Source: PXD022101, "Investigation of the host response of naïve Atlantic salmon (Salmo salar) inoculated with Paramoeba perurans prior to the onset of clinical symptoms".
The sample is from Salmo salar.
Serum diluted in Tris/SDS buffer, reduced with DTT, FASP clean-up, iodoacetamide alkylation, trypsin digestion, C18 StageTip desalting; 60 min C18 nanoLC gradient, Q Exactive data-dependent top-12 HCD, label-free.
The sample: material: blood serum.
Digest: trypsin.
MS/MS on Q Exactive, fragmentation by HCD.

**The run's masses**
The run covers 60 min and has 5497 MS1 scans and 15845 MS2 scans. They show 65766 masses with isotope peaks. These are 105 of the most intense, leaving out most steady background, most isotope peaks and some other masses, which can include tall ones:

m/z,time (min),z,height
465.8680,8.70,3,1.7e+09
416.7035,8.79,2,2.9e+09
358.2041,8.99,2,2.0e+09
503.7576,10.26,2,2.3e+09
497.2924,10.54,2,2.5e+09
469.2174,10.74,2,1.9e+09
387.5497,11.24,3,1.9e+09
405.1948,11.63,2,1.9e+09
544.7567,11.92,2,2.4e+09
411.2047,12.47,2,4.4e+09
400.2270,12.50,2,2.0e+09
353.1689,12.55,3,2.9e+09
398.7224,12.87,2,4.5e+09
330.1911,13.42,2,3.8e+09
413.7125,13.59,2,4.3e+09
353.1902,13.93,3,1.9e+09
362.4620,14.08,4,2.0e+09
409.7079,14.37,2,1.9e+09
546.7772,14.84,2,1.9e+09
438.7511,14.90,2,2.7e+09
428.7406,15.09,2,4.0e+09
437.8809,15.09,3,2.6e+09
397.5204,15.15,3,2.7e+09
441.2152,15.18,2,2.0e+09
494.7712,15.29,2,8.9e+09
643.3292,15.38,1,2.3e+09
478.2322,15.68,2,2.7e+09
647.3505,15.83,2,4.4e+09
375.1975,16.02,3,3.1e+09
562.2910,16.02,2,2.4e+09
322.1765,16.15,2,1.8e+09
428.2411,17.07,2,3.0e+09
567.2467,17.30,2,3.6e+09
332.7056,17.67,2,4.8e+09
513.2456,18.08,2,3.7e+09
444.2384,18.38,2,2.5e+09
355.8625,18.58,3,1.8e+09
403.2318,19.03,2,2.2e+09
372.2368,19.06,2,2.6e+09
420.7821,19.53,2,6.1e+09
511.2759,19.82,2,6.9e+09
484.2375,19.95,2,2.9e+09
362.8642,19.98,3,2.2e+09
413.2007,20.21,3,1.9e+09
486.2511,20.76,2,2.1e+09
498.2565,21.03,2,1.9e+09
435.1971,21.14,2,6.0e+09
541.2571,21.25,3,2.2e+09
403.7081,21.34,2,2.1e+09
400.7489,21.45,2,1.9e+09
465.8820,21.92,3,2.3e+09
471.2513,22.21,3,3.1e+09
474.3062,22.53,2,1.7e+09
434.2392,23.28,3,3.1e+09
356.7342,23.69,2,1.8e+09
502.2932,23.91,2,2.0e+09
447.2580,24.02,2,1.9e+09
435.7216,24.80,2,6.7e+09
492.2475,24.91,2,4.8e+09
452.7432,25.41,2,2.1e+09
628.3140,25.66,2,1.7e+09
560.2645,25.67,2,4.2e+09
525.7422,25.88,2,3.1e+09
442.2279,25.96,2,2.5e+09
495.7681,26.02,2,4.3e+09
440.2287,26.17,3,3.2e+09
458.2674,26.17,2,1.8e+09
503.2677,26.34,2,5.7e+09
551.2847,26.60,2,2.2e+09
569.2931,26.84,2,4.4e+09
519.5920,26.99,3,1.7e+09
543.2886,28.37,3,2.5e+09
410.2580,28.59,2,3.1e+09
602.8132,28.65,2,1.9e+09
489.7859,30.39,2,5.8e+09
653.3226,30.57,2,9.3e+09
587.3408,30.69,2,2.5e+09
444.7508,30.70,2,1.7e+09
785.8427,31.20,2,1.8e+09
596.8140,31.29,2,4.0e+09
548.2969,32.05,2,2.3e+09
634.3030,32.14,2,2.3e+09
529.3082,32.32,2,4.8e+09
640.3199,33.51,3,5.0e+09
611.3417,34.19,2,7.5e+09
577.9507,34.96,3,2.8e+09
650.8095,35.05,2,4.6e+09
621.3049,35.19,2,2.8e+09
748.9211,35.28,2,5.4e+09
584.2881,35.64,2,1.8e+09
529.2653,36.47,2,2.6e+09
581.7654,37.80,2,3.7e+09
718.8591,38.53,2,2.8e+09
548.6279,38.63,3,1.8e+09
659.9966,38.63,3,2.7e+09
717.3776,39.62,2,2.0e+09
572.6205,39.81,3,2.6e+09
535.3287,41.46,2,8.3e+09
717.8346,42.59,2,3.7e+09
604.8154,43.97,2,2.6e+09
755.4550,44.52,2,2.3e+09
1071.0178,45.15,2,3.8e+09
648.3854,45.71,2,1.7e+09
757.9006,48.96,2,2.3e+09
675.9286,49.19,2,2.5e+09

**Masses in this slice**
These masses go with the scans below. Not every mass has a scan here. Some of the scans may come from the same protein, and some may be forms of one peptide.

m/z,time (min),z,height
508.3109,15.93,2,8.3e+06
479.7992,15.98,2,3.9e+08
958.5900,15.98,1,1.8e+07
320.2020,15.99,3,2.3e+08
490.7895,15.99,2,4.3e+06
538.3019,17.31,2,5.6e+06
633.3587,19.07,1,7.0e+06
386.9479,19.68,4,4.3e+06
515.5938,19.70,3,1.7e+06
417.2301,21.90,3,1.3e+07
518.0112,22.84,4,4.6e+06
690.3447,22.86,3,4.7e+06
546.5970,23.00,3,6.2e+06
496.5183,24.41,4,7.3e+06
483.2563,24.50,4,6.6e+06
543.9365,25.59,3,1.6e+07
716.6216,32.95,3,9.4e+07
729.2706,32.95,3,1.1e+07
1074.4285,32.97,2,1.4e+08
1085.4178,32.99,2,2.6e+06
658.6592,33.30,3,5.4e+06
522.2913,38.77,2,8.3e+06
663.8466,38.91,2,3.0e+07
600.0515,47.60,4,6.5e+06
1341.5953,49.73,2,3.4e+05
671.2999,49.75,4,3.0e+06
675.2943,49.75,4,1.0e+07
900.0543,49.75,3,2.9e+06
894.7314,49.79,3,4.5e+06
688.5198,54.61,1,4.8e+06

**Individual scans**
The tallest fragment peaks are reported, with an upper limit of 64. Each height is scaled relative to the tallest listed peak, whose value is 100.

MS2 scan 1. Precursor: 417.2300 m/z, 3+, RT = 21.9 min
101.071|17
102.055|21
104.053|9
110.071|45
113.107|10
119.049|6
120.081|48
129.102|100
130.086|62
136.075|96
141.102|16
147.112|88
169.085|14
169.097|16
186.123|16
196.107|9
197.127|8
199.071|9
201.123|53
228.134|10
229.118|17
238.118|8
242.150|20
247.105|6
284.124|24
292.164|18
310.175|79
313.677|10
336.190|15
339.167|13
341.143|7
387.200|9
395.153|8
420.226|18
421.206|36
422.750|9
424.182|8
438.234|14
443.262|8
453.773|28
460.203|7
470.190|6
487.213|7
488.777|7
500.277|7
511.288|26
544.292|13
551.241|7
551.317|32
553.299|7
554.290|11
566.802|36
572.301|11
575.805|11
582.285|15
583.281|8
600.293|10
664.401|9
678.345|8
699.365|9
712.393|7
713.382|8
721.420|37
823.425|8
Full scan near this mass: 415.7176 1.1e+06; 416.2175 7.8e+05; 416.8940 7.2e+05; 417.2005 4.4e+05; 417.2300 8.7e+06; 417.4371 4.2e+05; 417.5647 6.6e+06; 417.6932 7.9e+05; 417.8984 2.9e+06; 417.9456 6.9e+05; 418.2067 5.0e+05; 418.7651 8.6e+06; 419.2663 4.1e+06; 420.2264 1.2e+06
Labelled peaks: 101.07 [immonium Q], 102.06 [immonium E], 129.10 [y1-H2O], 130.09 [y1-NH3], 136.08 [immonium Y], 147.11 [y1], 201.12 [a2], 229.12 [b2], 242.15 [internal LQ], 292.16 [y2-H2O], 310.18 [y2], 420.23 [y3-H2O], 421.21 [y3-NH3], 438.23 [y3], 453.77 [y7++], 487.21 [internal EDK(cam)G], 511.29 [y8++], 551.32 [y4], 566.80 [y9-H2O++], 575.81 [y9++], 664.40 [y5], 699.37 [b6], 721.42 [y6]
Assignment: VEDK(cam)GLLQYK
Assignment confidence: medium
Protein: Complement C3 (LOC106595495, A0A1S3QRL5), if the peptide is right

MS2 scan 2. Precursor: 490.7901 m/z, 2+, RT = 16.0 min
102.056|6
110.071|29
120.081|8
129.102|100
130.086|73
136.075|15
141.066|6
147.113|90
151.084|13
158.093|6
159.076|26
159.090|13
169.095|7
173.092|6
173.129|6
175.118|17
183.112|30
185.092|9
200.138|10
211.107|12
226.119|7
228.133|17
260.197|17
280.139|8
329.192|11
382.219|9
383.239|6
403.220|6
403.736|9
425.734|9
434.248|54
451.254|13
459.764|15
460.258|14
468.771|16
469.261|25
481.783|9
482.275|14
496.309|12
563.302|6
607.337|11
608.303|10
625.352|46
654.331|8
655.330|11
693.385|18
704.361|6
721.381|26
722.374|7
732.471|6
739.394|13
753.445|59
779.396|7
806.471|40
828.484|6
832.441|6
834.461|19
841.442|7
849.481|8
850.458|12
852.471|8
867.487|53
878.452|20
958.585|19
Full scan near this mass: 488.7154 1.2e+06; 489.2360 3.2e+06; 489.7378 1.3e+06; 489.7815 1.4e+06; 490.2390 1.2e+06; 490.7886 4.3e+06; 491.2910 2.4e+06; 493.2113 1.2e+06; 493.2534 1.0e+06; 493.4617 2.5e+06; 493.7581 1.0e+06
Labelled peaks: 129.10 [y1-H2O], 130.09 [y1-NH3], 147.11 [y1], 200.14 [a2], 211.11 [b2-NH3], 228.13 [b2], 260.20 [y2], 425.73 [y7-NH3++], 434.25 [y7++], 481.78 [parent-H2O++], 482.28 [parent-NH3++], 607.34 [y5-H2O], 608.30 [b5], 625.35 [y5], 693.39 [a6], 704.36 [b6-NH3], 721.38 [b6], 753.45 [y6], 806.47 [a7], 834.46 [b7], 849.48 [y7-H2O], 850.46 [y7-NH3], 867.49 [y7]
Assignment: LNKETLLK plus a sodium ion in place of a proton (+21.982 Da), site not determined
Assignment confidence: fairly high
Protein: Complement C3 (LOC106595495, A0A1S3QRL5)

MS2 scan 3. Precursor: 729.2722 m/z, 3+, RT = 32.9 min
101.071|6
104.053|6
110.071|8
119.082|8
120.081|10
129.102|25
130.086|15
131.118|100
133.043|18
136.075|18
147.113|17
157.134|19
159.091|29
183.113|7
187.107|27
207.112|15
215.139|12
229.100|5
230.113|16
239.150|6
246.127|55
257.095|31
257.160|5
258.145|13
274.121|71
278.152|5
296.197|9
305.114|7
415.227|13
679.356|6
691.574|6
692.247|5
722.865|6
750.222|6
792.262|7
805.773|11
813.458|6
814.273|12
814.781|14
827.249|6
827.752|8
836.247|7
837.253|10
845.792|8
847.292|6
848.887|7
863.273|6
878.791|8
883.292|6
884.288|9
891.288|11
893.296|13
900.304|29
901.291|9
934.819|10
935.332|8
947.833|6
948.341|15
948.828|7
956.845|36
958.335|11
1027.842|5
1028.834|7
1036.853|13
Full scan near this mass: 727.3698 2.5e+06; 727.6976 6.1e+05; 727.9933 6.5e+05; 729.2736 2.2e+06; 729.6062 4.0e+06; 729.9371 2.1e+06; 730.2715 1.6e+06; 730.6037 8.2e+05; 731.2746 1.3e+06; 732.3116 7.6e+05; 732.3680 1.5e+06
Labelled peaks: 101.07 [immonium Q], 104.05 [immonium M], 129.10 [y1-H2O], 130.09 [y1-NH3], 133.04 [immonium C(cam)], 147.11 [y1], 246.13 [a2], 257.16 [y2-H2O], 258.15 [y2-NH3], 274.12 [b2], 691.57 [y17+++], 805.77 [y13-NH3++], 814.27 [y13++], 814.78 [y13++ isotope], 863.27 [y14-NH3++], 900.30 [y15++], 947.83 [y16-H2O++], 956.85 [y16++], 1036.85 [y17++]
Assignment: LC(cam)LGDVC(cam)TC(cam)AEESC(cam)SMQK and a calcium ion in place of two protons (+37.947 Da), position not fixed by the fragments
Assignment confidence: low
Protein: Complement C3 (LOC106595495, A0A1S3QRL5), if the peptide is right

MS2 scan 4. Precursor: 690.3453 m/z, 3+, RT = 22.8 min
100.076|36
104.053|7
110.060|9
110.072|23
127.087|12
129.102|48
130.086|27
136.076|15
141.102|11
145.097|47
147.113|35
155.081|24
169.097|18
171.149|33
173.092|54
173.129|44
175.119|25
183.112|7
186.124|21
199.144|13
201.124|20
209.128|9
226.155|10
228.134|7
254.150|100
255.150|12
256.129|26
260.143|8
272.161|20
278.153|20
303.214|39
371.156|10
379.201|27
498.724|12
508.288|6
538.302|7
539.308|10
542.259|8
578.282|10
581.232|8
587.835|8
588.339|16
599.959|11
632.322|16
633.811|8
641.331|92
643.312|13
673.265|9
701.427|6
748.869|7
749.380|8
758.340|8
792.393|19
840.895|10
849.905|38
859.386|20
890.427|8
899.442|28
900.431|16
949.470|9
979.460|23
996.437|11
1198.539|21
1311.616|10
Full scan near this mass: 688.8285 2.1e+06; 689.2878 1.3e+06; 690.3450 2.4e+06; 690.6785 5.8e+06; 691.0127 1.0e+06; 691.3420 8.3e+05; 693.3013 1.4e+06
Labelled peaks: 104.05 [immonium M], 110.07 [immonium H], 129.10 [y1-H2O], 130.09 [y1-NH3], 136.08 [immonium Y], 145.10 [a2], 147.11 [y1], 155.08 [b2-H2O], 171.15 [internal VV-CO], 173.09 [b2], 173.13 [internal TV-CO], 183.11 [internal TV-H2O], 199.14 [internal VV], 201.12 [internal TV], 254.15 [b3-H2O], 260.14 [y2-H2O], 272.16 [b3], 278.15 [y2], 371.16 [y6-NH3++], 379.20 [y3], 498.72 [y8++], 542.26 [y4], 599.96 [y15+++], 643.31 [y5], 748.87 [y12++], 758.34 [y6], 792.39 [y13++], 840.90 [y14-H2O++], 849.91 [y14++], 859.39 [y7], 890.43 [y15-H2O++], 899.44 [y15++], 996.44 [y8], 1198.54 [y10], 1311.62 [y11]
Assignment: ATVVDSK(cam)LTTHTDTYTMK
Assignment confidence: fairly high
Protein: Complement C3 (LOC106595495, A0A1S3QRL5)

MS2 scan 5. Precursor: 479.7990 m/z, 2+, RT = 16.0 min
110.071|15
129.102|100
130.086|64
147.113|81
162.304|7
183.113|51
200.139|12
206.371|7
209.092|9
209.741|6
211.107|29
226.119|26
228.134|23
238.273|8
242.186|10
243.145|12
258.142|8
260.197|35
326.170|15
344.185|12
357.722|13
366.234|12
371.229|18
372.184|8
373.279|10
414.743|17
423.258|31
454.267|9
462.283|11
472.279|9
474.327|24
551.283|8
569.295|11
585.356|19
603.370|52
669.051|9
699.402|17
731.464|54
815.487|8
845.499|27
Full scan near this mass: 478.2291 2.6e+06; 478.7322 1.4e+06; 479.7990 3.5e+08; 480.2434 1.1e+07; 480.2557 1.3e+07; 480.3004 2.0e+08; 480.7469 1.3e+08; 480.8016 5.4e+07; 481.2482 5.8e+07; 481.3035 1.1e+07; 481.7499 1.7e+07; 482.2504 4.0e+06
Relative to scan 2, the neutral mass is about 21.98 Da lighter. The peaks in common include that scan's b2, y1 and y2. Moved by the same mass, divided by the ion's charge: scan 2's b6 to 699.40, y5 to 603.37, y6 to 731.46, y7 to 845.50, y7++ to 423.26.
Labelled peaks: 129.10 [y1-H2O], 130.09 [y1-NH3], 147.11 [y1], 200.14 [a2], 211.11 [b2-NH3], 228.13 [b2], 242.19 [y2-H2O], 243.15 [internal NK], 258.14 [internal KE], 260.20 [y2], 357.72 [y6-NH3++], 366.23 [y6++], 372.18 [internal NKE], 373.28 [y3], 414.74 [y7-NH3++], 423.26 [y7++], 472.28 [internal KETL], 474.33 [y4], 569.30 [b5-NH3], 585.36 [y5-H2O], 603.37 [y5], 699.40 [b6], 731.46 [y6], 845.50 [y7]
Assignment: LNKETLLK
Assignment confidence: high
Protein: Complement C3 (LOC106595495, A0A1S3QRL5)

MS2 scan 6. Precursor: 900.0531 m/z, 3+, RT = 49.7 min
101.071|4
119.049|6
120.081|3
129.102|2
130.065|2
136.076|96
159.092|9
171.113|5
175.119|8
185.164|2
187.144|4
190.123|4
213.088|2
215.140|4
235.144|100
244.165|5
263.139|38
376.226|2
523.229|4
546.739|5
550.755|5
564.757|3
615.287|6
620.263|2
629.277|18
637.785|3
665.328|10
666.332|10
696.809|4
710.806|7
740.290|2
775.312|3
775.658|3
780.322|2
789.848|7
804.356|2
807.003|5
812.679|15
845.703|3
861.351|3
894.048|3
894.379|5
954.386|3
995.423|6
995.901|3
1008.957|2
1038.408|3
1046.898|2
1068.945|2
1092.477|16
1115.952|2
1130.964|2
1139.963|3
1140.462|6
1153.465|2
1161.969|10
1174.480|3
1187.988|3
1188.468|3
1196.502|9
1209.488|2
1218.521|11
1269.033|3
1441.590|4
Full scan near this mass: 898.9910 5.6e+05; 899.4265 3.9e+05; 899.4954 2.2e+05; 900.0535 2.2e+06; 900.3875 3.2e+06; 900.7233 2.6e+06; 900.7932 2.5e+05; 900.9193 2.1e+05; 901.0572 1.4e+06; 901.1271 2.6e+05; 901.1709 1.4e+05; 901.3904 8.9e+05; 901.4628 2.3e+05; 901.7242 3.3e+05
Labelled peaks: 101.07 [immonium Q], 136.08 [immonium Y], 159.09 [immonium W], 171.11 [internal LG], 175.12 [y1], 235.14 [a2], 263.14 [b2], 376.23 [b3], 523.23 [y4], 546.74 [y9++], 780.32 [y6], 812.68 [y19+++], 845.70 [y20+++], 861.35 [y13++], 894.05 [parent-H2O+++], 894.38 [parent-NH3+++], 954.39 [y14++], 995.42 [y8], 995.90 [y15-H2O++], 1068.95 [y16++], 1092.48 [y9], 1153.47 [y18-NH3++], 1161.97 [y18++], 1209.49 [y19-H2O++], 1218.52 [y19++], 1441.59 [y11]
Assignment: YVLGEQTWIEYWPSQQEC(cam)TSR + a calcium ion in place of two protons (+37.947 Da) (site open)
Assignment confidence: fairly high
Protein: Complement C3 (LOC106595495, A0A1S3QRL5)

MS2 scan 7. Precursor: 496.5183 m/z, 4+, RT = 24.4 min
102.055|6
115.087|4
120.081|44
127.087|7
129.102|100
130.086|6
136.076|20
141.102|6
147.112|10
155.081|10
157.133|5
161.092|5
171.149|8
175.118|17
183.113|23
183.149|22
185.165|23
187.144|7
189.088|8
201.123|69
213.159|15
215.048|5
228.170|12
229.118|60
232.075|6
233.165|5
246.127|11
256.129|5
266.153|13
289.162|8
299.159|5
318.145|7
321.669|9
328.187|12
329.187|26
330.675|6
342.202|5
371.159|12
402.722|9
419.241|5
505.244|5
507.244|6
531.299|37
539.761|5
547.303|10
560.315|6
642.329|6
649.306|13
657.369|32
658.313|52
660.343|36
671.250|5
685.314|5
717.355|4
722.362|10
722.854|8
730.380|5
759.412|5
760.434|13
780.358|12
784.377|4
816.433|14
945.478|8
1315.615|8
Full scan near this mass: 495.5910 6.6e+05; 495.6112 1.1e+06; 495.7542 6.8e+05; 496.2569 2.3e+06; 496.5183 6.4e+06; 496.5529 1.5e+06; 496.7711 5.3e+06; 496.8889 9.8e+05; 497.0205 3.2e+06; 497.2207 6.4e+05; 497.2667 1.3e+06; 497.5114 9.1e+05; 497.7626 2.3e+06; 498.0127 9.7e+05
Labelled peaks: 102.06 [immonium E], 175.12 [y1], 201.12 [a2], 229.12 [b2], 256.13 [internal PGT], 266.15 [y4++], 289.16 [y2], 321.67 [y5-H2O++], 328.19 [internal DLV], 330.68 [y5++], 342.20 [b3], 531.30 [y4], 642.33 [y5-H2O], 649.31 [y12-H2O++], 658.31 [y12++], 660.34 [y5], 722.36 [y13++], 759.41 [y6], 816.43 [y7], 945.48 [y8], 1315.62 [y12]
Assignment: IDLVVKPGTDEGVEGK(cam)NR
Assignment confidence: medium
Protein: Complement C3 (LOC106595495, A0A1S3QRL5), if the peptide is right

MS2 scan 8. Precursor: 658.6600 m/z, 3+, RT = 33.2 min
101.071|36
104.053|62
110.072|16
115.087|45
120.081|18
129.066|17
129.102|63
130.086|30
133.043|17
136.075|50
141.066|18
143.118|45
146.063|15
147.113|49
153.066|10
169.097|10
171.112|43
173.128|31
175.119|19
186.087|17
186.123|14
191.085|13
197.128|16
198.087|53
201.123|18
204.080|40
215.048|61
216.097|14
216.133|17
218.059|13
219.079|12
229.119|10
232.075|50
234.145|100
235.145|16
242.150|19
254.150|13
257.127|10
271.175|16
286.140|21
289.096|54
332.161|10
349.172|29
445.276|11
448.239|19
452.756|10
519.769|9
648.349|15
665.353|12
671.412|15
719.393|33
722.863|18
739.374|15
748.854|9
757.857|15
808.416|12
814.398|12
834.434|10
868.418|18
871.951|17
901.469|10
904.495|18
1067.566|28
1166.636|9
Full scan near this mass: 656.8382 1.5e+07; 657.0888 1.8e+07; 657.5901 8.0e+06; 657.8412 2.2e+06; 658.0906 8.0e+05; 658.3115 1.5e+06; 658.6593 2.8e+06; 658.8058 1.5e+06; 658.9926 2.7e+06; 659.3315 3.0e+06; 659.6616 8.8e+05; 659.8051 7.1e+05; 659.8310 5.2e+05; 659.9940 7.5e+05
Labelled peaks: 129.10 [y1-H2O], 130.09 [y1-NH3], 133.04 [immonium C(cam)], 136.08 [immonium Y], 147.11 [y1], 186.09 [internal GAG], 204.08 [a2], 216.13 [y2-H2O], 232.08 [b2], 234.15 [y2], 242.15 [internal AGL], 286.14 [internal GLD], 289.10 [b3], 349.17 [y3], 448.24 [y4], 452.76 [y8++], 648.35 [y6], 665.35 [y11++], 719.39 [y7], 722.86 [y12++], 834.43 [y15-H2O++], 871.95 [y16++], 1067.57 [y9], 1166.64 [y10]
Assignment: AC(cam)GAGLDYVYK(cam)ATVVDSK
Assignment confidence: fairly high
Protein: Complement C3 (LOC106595495, A0A1S3QRL5)

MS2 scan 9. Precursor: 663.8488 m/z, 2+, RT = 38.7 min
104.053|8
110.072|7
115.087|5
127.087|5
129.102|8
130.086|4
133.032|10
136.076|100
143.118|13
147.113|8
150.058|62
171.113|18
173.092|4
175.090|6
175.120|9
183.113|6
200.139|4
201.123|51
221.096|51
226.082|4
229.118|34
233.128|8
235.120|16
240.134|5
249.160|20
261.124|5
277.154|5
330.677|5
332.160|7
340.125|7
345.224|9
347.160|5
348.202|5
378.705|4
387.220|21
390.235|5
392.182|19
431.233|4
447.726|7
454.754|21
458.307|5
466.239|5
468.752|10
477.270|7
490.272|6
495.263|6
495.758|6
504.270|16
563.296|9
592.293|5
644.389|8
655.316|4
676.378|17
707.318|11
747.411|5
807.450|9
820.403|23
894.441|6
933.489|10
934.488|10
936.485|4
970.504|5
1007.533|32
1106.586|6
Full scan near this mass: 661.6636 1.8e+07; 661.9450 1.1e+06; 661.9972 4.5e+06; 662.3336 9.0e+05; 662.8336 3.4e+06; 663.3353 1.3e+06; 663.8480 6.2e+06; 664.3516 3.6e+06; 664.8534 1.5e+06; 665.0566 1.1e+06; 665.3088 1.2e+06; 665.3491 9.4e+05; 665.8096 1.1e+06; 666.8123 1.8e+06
Labelled peaks: 104.05 [immonium M], 110.07 [immonium H], 136.08 [immonium Y], 143.12 [internal AV-CO], 150.06 [y1], 171.11 [internal AV], 221.10 [y2], 233.13 [internal PY-CO], 235.12 [internal PH], 261.12 [internal PY], 332.16 [internal PYA], 348.20 [b3], 378.71 [b7-NH3++], 387.22 [b7++], 466.24 [internal HLTN], 468.75 [b8++], 495.26 [b9-H2O++], 495.76 [b9-NH3++], 504.27 [b9++], 563.30 [internal PHLTN], 676.38 [b6], 936.49 [b8], 1007.53 [b9]
Assignment: LPHLTNPYAVAM
Assignment confidence: high
Protein: Complement C3 (LOC106595495, A0A1S3QRL5)

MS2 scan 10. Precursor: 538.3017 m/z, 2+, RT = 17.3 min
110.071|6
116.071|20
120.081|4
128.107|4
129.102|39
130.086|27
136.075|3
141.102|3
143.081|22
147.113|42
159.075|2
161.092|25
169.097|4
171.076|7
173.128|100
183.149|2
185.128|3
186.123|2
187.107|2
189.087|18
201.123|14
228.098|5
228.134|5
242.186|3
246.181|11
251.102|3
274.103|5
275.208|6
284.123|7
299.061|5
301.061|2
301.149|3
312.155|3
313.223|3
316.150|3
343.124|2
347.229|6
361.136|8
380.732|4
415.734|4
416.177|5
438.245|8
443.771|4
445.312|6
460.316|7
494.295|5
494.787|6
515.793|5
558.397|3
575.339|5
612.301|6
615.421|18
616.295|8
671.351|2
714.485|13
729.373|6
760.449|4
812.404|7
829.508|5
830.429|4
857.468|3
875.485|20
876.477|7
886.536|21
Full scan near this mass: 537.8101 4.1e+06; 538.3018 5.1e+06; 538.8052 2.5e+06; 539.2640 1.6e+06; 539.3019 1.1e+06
Labelled peaks: 129.10 [y1-H2O], 130.09 [y1-NH3], 147.11 [y1], 173.13 [a2], 201.12 [b2], 246.18 [y2], 301.15 [internal DK(cam)], 316.15 [b3], 347.23 [y3], 380.73 [y6++], 416.18 [internal DK(cam)D], 438.25 [y7++], 460.32 [y4], 494.79 [y8++], 575.34 [y5], 616.30 [b5], 729.37 [b6], 760.45 [y6], 830.43 [b7], 857.47 [y7-H2O], 875.49 [y7]
Assignment: SIDK(cam)DLTVK
Assignment confidence: medium
Protein: Complement C3 (LOC106595495, A0A1S3QRL5), if the peptide is right

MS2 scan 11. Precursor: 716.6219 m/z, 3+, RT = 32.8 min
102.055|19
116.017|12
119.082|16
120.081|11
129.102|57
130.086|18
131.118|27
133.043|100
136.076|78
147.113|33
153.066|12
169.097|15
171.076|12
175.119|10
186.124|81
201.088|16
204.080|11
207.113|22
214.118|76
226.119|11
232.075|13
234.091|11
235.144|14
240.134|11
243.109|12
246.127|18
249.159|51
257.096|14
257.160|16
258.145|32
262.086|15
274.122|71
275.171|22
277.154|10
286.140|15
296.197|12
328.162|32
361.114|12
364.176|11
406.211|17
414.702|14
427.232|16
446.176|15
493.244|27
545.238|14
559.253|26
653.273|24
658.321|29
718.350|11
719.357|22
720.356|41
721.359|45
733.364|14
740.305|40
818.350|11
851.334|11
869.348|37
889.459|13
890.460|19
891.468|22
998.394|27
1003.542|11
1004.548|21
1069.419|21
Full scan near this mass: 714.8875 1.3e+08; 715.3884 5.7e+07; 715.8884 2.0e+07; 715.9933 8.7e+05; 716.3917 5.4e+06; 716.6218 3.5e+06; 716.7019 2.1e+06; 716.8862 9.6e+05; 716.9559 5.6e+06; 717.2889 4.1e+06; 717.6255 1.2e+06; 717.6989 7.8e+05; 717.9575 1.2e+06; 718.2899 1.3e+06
Labelled peaks: 102.06 [immonium E], 129.10 [y1-H2O], 130.09 [y1-NH3], 133.04 [immonium C(cam)], 147.11 [y1], 246.13 [a2], 257.16 [y2-H2O], 258.15 [y2-NH3], 274.12 [b2], 275.17 [y2], 286.14 [internal LGD], 361.11 [internal C(cam)AE], 406.21 [y3], 493.24 [y4], 559.25 [b5], 653.27 [y5], 658.32 [b6], 740.31 [y6], 818.35 [b7], 851.33 [y7-H2O], 869.35 [y7], 998.39 [y8], 1069.42 [y9]
Assignment: LC(cam)LGDVC(cam)TC(cam)AEESC(cam)SMQK
Assignment confidence: high
Protein: Complement C3 (LOC106595495, A0A1S3QRL5)

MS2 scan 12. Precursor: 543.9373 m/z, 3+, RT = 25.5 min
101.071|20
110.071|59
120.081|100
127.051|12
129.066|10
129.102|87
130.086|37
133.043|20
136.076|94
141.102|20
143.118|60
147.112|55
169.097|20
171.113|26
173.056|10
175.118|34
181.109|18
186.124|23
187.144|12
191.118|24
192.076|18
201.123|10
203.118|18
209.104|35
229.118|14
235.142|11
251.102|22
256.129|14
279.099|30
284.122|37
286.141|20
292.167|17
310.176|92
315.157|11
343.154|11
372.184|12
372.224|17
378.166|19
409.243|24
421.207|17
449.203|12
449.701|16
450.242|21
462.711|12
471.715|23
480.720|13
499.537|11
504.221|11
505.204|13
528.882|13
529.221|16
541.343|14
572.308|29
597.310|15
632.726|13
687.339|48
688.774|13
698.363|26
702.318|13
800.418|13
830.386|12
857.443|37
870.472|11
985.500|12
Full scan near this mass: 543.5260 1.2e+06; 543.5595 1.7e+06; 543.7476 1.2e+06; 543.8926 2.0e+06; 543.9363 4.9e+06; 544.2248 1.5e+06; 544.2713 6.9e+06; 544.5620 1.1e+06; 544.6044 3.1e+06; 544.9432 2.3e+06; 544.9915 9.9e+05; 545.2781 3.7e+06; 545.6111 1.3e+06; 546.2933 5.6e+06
Labelled peaks: 129.10 [y1-H2O], 130.09 [y1-NH3], 133.04 [immonium C(cam)], 136.08 [immonium Y], 143.12 [a1], 147.11 [y1], 171.11 [b1], 286.14 [b2], 292.17 [y2-H2O], 310.18 [y2], 343.15 [b6-NH3++], 378.17 [internal DYV], 409.24 [y3], 449.20 [internal GLDY], 572.31 [y4], 687.34 [y5], 702.32 [b6], 800.42 [y6], 830.39 [b8], 857.44 [y7], 985.50 [y9]
Assignment: (cam)-IDKAC(cam)GAGLDYVYK
Assignment confidence: low
Not ruled out: IDK(cam)AC(cam)GAGLDYVYK, very low
Same sequence; the site is what is uncertain.
Protein: Complement C3 (LOC106595495, A0A1S3QRL5), if the peptide is right

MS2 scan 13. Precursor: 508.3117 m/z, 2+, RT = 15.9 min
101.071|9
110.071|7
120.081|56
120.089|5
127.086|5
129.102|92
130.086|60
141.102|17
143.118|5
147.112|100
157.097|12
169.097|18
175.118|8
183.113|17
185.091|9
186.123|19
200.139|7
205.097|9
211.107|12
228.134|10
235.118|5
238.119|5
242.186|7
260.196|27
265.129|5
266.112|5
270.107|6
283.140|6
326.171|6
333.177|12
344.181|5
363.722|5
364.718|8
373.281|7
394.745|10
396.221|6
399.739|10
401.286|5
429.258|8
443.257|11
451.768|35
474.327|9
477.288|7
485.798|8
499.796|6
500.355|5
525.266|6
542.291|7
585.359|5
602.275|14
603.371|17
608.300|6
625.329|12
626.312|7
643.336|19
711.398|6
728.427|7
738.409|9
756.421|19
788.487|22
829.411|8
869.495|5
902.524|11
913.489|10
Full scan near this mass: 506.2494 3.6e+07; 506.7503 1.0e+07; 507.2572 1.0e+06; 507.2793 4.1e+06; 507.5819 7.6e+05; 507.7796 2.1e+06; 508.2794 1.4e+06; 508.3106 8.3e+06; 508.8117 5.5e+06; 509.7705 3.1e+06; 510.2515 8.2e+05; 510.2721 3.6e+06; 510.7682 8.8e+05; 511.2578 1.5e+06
Compared with scan 5, this peptide measures about 57.03 Da heavier. The peaks in common include scan 5's b2, y1, y2, y3, y4 and y5. Shifted by that mass, divided by the ion's charge: scan 5's b6 to 756.42, y6 to 788.49, y6++ to 394.75, y7 to 902.52, y7++ to 451.77.
Labelled peaks: 129.10 [y1-H2O], 130.09 [y1-NH3], 147.11 [y1], 200.14 [a2], 211.11 [b2-NH3], 228.13 [b2], 242.19 [y2-H2O], 260.20 [y2], 326.17 [internal ETL-H2O], 344.18 [internal ETL], 373.28 [y3], 394.75 [y6++], 396.22 [b3-NH3], 443.26 [y7-NH3++], 451.77 [y7++], 474.33 [y4], 499.80 [parent-NH3++], 525.27 [b4-NH3], 542.29 [b4], 585.36 [y5-H2O], 603.37 [y5], 625.33 [b5-H2O], 626.31 [b5-NH3], 643.34 [b5], 728.43 [a6], 738.41 [b6-H2O], 756.42 [b6], 788.49 [y6], 869.50 [b7], 902.52 [y7]
Assignment: LNK(cam)ETLLK
Assignment confidence: medium
Protein: Complement C3 (LOC106595495, A0A1S3QRL5), if the peptide is right

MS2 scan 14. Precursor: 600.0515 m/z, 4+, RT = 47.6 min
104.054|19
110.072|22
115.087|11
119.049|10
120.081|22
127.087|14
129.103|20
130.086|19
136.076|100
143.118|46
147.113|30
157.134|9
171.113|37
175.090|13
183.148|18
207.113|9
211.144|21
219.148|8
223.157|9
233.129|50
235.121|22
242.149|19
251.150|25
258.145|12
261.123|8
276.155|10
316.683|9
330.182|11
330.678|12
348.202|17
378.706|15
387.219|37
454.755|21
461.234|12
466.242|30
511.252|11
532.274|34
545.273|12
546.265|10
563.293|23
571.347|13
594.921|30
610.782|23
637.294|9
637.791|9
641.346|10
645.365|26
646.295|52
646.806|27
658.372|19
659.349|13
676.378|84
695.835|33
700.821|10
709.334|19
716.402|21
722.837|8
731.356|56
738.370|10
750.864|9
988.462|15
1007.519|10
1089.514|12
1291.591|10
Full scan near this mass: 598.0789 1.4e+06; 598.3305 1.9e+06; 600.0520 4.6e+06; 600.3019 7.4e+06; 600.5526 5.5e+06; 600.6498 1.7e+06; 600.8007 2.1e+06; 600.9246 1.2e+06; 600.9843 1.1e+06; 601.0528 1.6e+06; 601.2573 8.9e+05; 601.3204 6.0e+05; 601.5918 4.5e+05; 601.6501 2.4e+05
Labelled peaks: -
Assignment: no reliable match

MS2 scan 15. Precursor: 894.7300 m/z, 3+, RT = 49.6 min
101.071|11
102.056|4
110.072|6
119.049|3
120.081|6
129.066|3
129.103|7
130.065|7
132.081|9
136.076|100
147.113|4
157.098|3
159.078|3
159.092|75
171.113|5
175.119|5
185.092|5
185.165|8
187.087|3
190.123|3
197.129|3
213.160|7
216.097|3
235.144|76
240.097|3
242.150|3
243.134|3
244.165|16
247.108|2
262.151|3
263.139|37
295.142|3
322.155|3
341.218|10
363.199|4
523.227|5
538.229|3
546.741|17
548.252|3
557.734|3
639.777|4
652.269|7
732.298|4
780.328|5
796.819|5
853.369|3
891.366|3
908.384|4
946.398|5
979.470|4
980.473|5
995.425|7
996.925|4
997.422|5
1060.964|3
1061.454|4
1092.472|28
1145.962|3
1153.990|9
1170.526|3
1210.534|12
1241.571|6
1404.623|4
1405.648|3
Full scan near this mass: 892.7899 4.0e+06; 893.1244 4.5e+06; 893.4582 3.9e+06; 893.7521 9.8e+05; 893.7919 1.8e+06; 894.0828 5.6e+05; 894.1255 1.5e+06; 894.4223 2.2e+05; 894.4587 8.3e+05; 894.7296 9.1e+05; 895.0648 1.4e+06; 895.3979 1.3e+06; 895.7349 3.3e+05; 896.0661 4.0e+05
Against scan 6, this peptide measures about 15.97 Da lighter. Recurring here: scan 6's b2, y1, y4, y6, y8, y9 and y9++. Moved by the same mass, divided by the ion's charge: scan 6's y13++ to 853.37, y14++ to 946.40, y16++ to 1060.96, y18++ to 1153.99, y19++ to 1210.53.
Labelled peaks: 101.07 [immonium Q], 102.06 [immonium E], 136.08 [immonium Y], 157.10 [internal PS-CO], 159.09 [immonium W], 171.11 [internal LG], 175.12 [y1], 185.09 [internal PS], 185.17 [internal VL-CO], 213.16 [internal VL], 216.10 [internal SQ], 235.14 [a2], 262.15 [y2], 263.14 [b2], 363.20 [y3], 523.23 [y4], 538.23 [y9-NH3++], 546.74 [y9++], 639.78 [y10++], 652.27 [y5], 780.33 [y6], 796.82 [y12++], 853.37 [y13++], 891.37 [y7-NH3], 908.38 [y7], 946.40 [y14++], 995.43 [y8], 996.93 [y15++], 997.42 [y15++ isotope], 1060.96 [y16++], 1092.47 [y9], 1153.99 [y18++], 1210.53 [y19++], 1241.57 [b10], 1404.62 [b11]
Assignment: YVLGEQTWIEYWPSQQEC(cam)TSR, carrying a sodium ion in place of a proton (+21.982 Da) at an undetermined site
Assignment confidence: fairly high
Protein: Complement C3 (LOC106595495, A0A1S3QRL5)

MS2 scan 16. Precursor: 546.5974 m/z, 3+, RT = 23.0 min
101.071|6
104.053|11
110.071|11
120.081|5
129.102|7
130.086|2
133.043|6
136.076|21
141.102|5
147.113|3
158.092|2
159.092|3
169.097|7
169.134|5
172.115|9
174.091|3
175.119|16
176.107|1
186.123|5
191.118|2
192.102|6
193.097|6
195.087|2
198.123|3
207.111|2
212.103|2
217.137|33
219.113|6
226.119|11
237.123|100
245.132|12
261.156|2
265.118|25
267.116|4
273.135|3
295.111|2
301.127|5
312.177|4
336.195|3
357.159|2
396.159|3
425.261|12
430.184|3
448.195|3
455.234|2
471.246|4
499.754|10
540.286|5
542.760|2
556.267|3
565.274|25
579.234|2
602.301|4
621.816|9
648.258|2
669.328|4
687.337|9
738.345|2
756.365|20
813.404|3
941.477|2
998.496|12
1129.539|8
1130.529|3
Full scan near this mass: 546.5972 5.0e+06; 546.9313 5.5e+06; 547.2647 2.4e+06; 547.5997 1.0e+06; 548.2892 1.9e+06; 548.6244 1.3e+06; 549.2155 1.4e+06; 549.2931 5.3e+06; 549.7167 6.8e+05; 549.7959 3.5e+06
Labelled peaks: 104.05 [immonium M], 110.07 [immonium H], 136.08 [immonium Y], 158.09 [y1-NH3], 175.12 [y1], 217.14 [internal MI-CO], 237.12 [a2], 245.13 [internal MI], 265.12 [b2], 267.12 [internal YM-CO], 295.11 [internal YM], 312.18 [y2], 396.16 [b3], 425.26 [y3], 471.25 [y7++], 499.75 [y8++], 540.29 [y4], 556.27 [y9-H2O++], 565.27 [y9++], 621.82 [y10++], 669.33 [y5], 687.34 [y11++], 738.35 [y6-H2O], 756.37 [y6], 941.48 [y7], 998.50 [y8], 1129.54 [y9]
Assignment: TYMIMGK(cam)SEDLHR
Assignment confidence: fairly high
Protein: Complement C3 (LOC106595495, A0A1S3QRL5)

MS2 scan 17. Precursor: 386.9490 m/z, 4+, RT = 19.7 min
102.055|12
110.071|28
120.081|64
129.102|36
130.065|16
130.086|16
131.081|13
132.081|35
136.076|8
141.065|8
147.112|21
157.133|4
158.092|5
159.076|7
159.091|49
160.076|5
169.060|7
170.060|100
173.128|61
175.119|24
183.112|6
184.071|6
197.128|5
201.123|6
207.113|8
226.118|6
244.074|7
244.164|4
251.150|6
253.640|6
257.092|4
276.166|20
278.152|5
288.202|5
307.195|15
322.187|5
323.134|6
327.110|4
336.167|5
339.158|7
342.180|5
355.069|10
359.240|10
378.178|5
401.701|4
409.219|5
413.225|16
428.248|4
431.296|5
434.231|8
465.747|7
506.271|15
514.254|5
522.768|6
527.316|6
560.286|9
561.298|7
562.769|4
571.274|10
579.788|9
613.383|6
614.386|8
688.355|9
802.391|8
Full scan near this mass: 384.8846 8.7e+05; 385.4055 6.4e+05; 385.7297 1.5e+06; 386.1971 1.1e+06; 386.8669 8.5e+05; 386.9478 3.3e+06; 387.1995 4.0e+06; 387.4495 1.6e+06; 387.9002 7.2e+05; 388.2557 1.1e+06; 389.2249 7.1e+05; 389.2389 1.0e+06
Labelled peaks: 110.07 [immonium H], 120.08 [immonium F], 158.09 [y1-NH3], 159.09 [immonium W], 175.12 [y1], 207.11 [y3++], 276.17 [y2], 336.17 [y5-NH3++], 401.70 [y6++], 413.23 [y3], 465.75 [y7++], 514.25 [y8-NH3++], 522.77 [y8++], 560.29 [y4], 571.27 [y9-NH3++], 579.79 [y9++], 688.36 [y5], 802.39 [y6]
Assignment: WSINNKNQFHTR
Assignment confidence: high
Protein: Complement C3 (LOC106595495, A0A1S3QRL5)

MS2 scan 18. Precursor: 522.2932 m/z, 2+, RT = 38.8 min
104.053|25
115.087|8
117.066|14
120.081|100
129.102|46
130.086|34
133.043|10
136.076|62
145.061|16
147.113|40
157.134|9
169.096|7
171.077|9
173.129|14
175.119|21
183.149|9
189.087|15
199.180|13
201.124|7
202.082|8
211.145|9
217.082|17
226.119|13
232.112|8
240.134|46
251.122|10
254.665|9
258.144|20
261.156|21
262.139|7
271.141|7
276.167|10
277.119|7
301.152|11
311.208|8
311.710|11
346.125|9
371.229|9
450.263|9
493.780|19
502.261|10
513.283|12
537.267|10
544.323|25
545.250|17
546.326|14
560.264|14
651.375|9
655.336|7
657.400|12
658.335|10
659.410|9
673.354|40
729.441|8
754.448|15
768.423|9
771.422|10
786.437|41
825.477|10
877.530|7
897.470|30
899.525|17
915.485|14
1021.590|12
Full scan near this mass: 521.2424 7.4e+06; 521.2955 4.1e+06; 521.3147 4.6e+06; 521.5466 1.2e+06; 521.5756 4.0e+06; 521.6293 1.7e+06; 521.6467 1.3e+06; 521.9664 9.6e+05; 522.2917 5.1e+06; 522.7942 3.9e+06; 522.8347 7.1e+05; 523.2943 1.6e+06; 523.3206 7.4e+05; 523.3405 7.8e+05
Labelled peaks: 117.07 [a2], 129.10 [y1-H2O], 130.09 [y1-NH3], 136.08 [immonium Y], 145.06 [b2], 147.11 [y1], 173.13 [internal SL-CO], 201.12 [internal SL], 240.13 [b3-H2O], 258.14 [b3], 371.23 [b4], 450.26 [y7++], 493.78 [y8++], 513.28 [parent-H2O++], 560.26 [y4], 655.34 [y5-H2O], 673.35 [y5], 768.42 [y6-H2O], 786.44 [y6], 897.47 [b8], 899.53 [y7]
Assignment: GSLILYLDK with a sodium ion in place of a proton (+21.982 Da) (unlocalised)
Assignment confidence: fairly high
Protein: Complement C3 (LOC106595495, A0A1S3QRL5)

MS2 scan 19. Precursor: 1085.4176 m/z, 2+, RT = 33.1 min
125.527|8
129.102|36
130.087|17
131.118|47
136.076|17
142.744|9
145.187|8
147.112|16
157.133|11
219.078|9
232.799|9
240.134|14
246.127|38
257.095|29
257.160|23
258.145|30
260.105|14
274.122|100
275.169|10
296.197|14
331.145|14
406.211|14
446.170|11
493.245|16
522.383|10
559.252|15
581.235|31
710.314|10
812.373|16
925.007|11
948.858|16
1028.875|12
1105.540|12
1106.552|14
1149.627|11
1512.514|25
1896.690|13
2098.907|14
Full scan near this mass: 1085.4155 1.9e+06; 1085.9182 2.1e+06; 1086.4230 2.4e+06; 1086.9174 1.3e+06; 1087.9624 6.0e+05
Labelled peaks: 129.10 [y1-H2O], 130.09 [y1-NH3], 147.11 [y1], 219.08 [internal SM], 246.13 [a2], 257.16 [y2-H2O], 258.15 [y2-NH3], 260.11 [internal VC(cam)], 274.12 [b2], 275.17 [y2], 331.15 [internal C(cam)LG], 406.21 [y3], 446.17 [internal C(cam)LGD], 493.25 [y4], 559.25 [b5], 948.86 [y16++], 1028.88 [y17++], 1512.51 [y12], 1896.69 [y16]
Assignment: LC(cam)LGDVC(cam)TC(cam)AEESC(cam)SMQK plus a sodium ion in place of a proton (+21.982 Da), site not determined
Assignment confidence: low
Protein: Complement C3 (LOC106595495, A0A1S3QRL5), if the peptide is right

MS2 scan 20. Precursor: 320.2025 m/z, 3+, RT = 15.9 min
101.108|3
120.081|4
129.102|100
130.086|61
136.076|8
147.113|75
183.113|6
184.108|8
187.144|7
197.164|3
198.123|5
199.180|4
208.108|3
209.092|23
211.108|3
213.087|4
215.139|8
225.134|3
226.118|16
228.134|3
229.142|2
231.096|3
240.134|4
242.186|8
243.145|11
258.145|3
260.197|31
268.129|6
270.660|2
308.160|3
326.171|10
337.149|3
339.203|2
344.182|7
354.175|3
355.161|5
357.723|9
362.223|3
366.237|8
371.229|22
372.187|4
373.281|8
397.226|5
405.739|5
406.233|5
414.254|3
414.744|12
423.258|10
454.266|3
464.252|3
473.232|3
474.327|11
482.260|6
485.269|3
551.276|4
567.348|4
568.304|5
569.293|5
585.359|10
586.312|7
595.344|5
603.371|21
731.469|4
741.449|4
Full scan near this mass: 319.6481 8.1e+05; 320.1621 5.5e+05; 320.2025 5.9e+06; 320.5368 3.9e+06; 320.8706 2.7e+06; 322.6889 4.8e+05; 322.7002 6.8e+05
Same neutral mass as scan 5, in a different charge state and at about the same time. Shared peaks include that scan's y1, y2, y3, y4, y5, y6, y6++ and y7++.
Labelled peaks: 101.11 [immonium K], 129.10 [y1-H2O], 130.09 [y1-NH3], 147.11 [y1], 187.14 [y3++], 211.11 [b2-NH3], 213.09 [internal ET-H2O], 215.14 [internal TL], 228.13 [b2], 231.10 [internal ET], 240.13 [internal KE-H2O], 242.19 [y2-H2O], 243.15 [internal NK], 258.15 [internal KE], 260.20 [y2], 326.17 [internal ETL-H2O], 339.20 [b3-NH3], 344.18 [internal ETL], 354.18 [internal NKE-H2O], 357.72 [y6-NH3++], 366.24 [y6++], 372.19 [internal NKE], 373.28 [y3], 414.25 [y7-H2O++], 414.74 [y7-NH3++], 423.26 [y7++], 473.23 [internal NKET], 474.33 [y4], 485.27 [b4], 568.30 [b5-H2O], 569.29 [b5-NH3], 585.36 [y5-H2O], 603.37 [y5], 731.47 [y6]
Assignment: LNKETLLK
Assignment confidence: high
Protein: Complement C3 (LOC106595495, A0A1S3QRL5)

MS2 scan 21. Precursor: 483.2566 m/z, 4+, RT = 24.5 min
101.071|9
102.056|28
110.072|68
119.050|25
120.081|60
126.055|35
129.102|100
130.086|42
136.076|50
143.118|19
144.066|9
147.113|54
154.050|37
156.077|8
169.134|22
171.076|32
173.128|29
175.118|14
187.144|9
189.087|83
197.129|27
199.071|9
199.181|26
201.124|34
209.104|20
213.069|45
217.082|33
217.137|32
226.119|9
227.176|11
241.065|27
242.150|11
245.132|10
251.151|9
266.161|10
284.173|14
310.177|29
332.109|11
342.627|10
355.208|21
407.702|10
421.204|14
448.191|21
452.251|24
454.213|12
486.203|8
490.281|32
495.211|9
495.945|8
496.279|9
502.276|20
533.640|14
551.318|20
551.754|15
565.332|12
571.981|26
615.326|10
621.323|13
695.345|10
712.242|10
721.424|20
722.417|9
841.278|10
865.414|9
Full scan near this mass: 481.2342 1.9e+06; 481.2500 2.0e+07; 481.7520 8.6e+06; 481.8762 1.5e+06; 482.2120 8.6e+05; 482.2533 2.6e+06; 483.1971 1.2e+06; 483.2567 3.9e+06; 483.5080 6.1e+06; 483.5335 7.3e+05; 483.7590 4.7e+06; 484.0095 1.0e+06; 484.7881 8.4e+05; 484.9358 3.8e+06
Labelled peaks: 101.07 [immonium Q], 102.06 [immonium E], 110.07 [immonium H], 129.10 [y1-H2O], 130.09 [y1-NH3], 136.08 [immonium Y], 147.11 [y1], 189.09 [a2], 199.07 [b2-H2O], 217.08 [b2], 310.18 [y2], 332.11 [b3], 421.20 [y3-NH3], 495.95 [y12+++], 496.28 [y12+++ isotope], 533.64 [y13+++], 551.32 [y4], 571.98 [y14+++], 721.42 [y6]
Assignment: SEDLHRVEDKGLLQYK
Assignment confidence: fairly high
Protein: Complement C3 (LOC106595495, A0A1S3QRL5)

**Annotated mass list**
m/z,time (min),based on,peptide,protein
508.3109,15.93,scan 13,LNK(cam)ETLLK (uncertain),"Complement C3 (A0A1S3QRL5), if the peptide is right"
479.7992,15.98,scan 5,LNKETLLK,Complement C3 (A0A1S3QRL5)
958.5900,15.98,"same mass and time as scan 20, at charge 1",LNKETLLK,Complement C3 (A0A1S3QRL5)
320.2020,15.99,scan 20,LNKETLLK,Complement C3 (A0A1S3QRL5)
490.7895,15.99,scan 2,"LNKETLLK, carrying a sodium ion in place of a proton (+21.982 Da) at an undetermined site",Complement C3 (A0A1S3QRL5)
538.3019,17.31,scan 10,SIDK(cam)DLTVK (uncertain),"Complement C3 (A0A1S3QRL5), if the peptide is right"
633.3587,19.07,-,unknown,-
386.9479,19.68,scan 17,WSINNKNQFHTR,Complement C3 (A0A1S3QRL5)
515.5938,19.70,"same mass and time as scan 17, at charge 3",WSINNKNQFHTR,Complement C3 (A0A1S3QRL5)
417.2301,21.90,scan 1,VEDK(cam)GLLQYK (uncertain),"Complement C3 (A0A1S3QRL5), if the peptide is right"
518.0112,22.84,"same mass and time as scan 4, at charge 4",ATVVDSK(cam)LTTHTDTYTMK,Complement C3 (A0A1S3QRL5)
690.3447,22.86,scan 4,ATVVDSK(cam)LTTHTDTYTMK,Complement C3 (A0A1S3QRL5)
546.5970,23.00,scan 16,TYMIMGK(cam)SEDLHR,Complement C3 (A0A1S3QRL5)
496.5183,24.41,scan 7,IDLVVKPGTDEGVEGK(cam)NR (uncertain),"Complement C3 (A0A1S3QRL5), if the peptide is right"
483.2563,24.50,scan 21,SEDLHRVEDKGLLQYK,Complement C3 (A0A1S3QRL5)
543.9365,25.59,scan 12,(cam)-IDKAC(cam)GAGLDYVYK (only a guess),"Complement C3 (A0A1S3QRL5), if the peptide is right"
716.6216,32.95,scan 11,LC(cam)LGDVC(cam)TC(cam)AEESC(cam)SMQK,Complement C3 (A0A1S3QRL5)
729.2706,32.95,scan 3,LC(cam)LGDVC(cam)TC(cam)AEESC(cam)SMQK with a calcium ion in place of two protons (+37.947 Da) (unlocalised) (only a guess),"Complement C3 (A0A1S3QRL5), if the peptide is right"
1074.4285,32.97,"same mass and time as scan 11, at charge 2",LC(cam)LGDVC(cam)TC(cam)AEESC(cam)SMQK,Complement C3 (A0A1S3QRL5)
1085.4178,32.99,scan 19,LC(cam)LGDVC(cam)TC(cam)AEESC(cam)SMQK with a sodium ion in place of a proton (+21.982 Da) (unlocalised) (only a guess),"Complement C3 (A0A1S3QRL5), if the peptide is right"
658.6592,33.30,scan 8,AC(cam)GAGLDYVYK(cam)ATVVDSK,Complement C3 (A0A1S3QRL5)
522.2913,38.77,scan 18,GSLILYLDK + a sodium ion in place of a proton (+21.982 Da) (site open),Complement C3 (A0A1S3QRL5)
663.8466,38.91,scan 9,LPHLTNPYAVAM,Complement C3 (A0A1S3QRL5)
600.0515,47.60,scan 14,unknown,-
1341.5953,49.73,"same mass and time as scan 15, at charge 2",YVLGEQTWIEYWPSQQEC(cam)TSR with a sodium ion in place of a proton (+21.982 Da); the site is not settled,Complement C3 (A0A1S3QRL5)
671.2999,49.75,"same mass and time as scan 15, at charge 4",YVLGEQTWIEYWPSQQEC(cam)TSR + a sodium ion in place of a proton (+21.982 Da) (site open),Complement C3 (A0A1S3QRL5)
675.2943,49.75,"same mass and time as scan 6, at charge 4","YVLGEQTWIEYWPSQQEC(cam)TSR, carrying a calcium ion in place of two protons (+37.947 Da) at an undetermined site",Complement C3 (A0A1S3QRL5)
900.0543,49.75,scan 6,"YVLGEQTWIEYWPSQQEC(cam)TSR, carrying a calcium ion in place of two protons (+37.947 Da) at an undetermined site",Complement C3 (A0A1S3QRL5)
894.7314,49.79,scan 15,YVLGEQTWIEYWPSQQEC(cam)TSR with a sodium ion in place of a proton (+21.982 Da) (unlocalised),Complement C3 (A0A1S3QRL5)
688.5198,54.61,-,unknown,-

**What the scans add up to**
- Scans 2, 4, 5, 6, 8, 9, 11, 15, 16, 17, 18, 20 and 21: 10 peptides of Complement C3 (LOC106595495, A0A1S3QRL5). These scans cover residues 1181-1192, 1203-1210, 1308-1319, 1442-1450, 1504-1521, 1533-1561 and 1598-1641 of its 1664 residues. Scans 1, 3, 7, 10, 12, 13 and 19 may belong here too.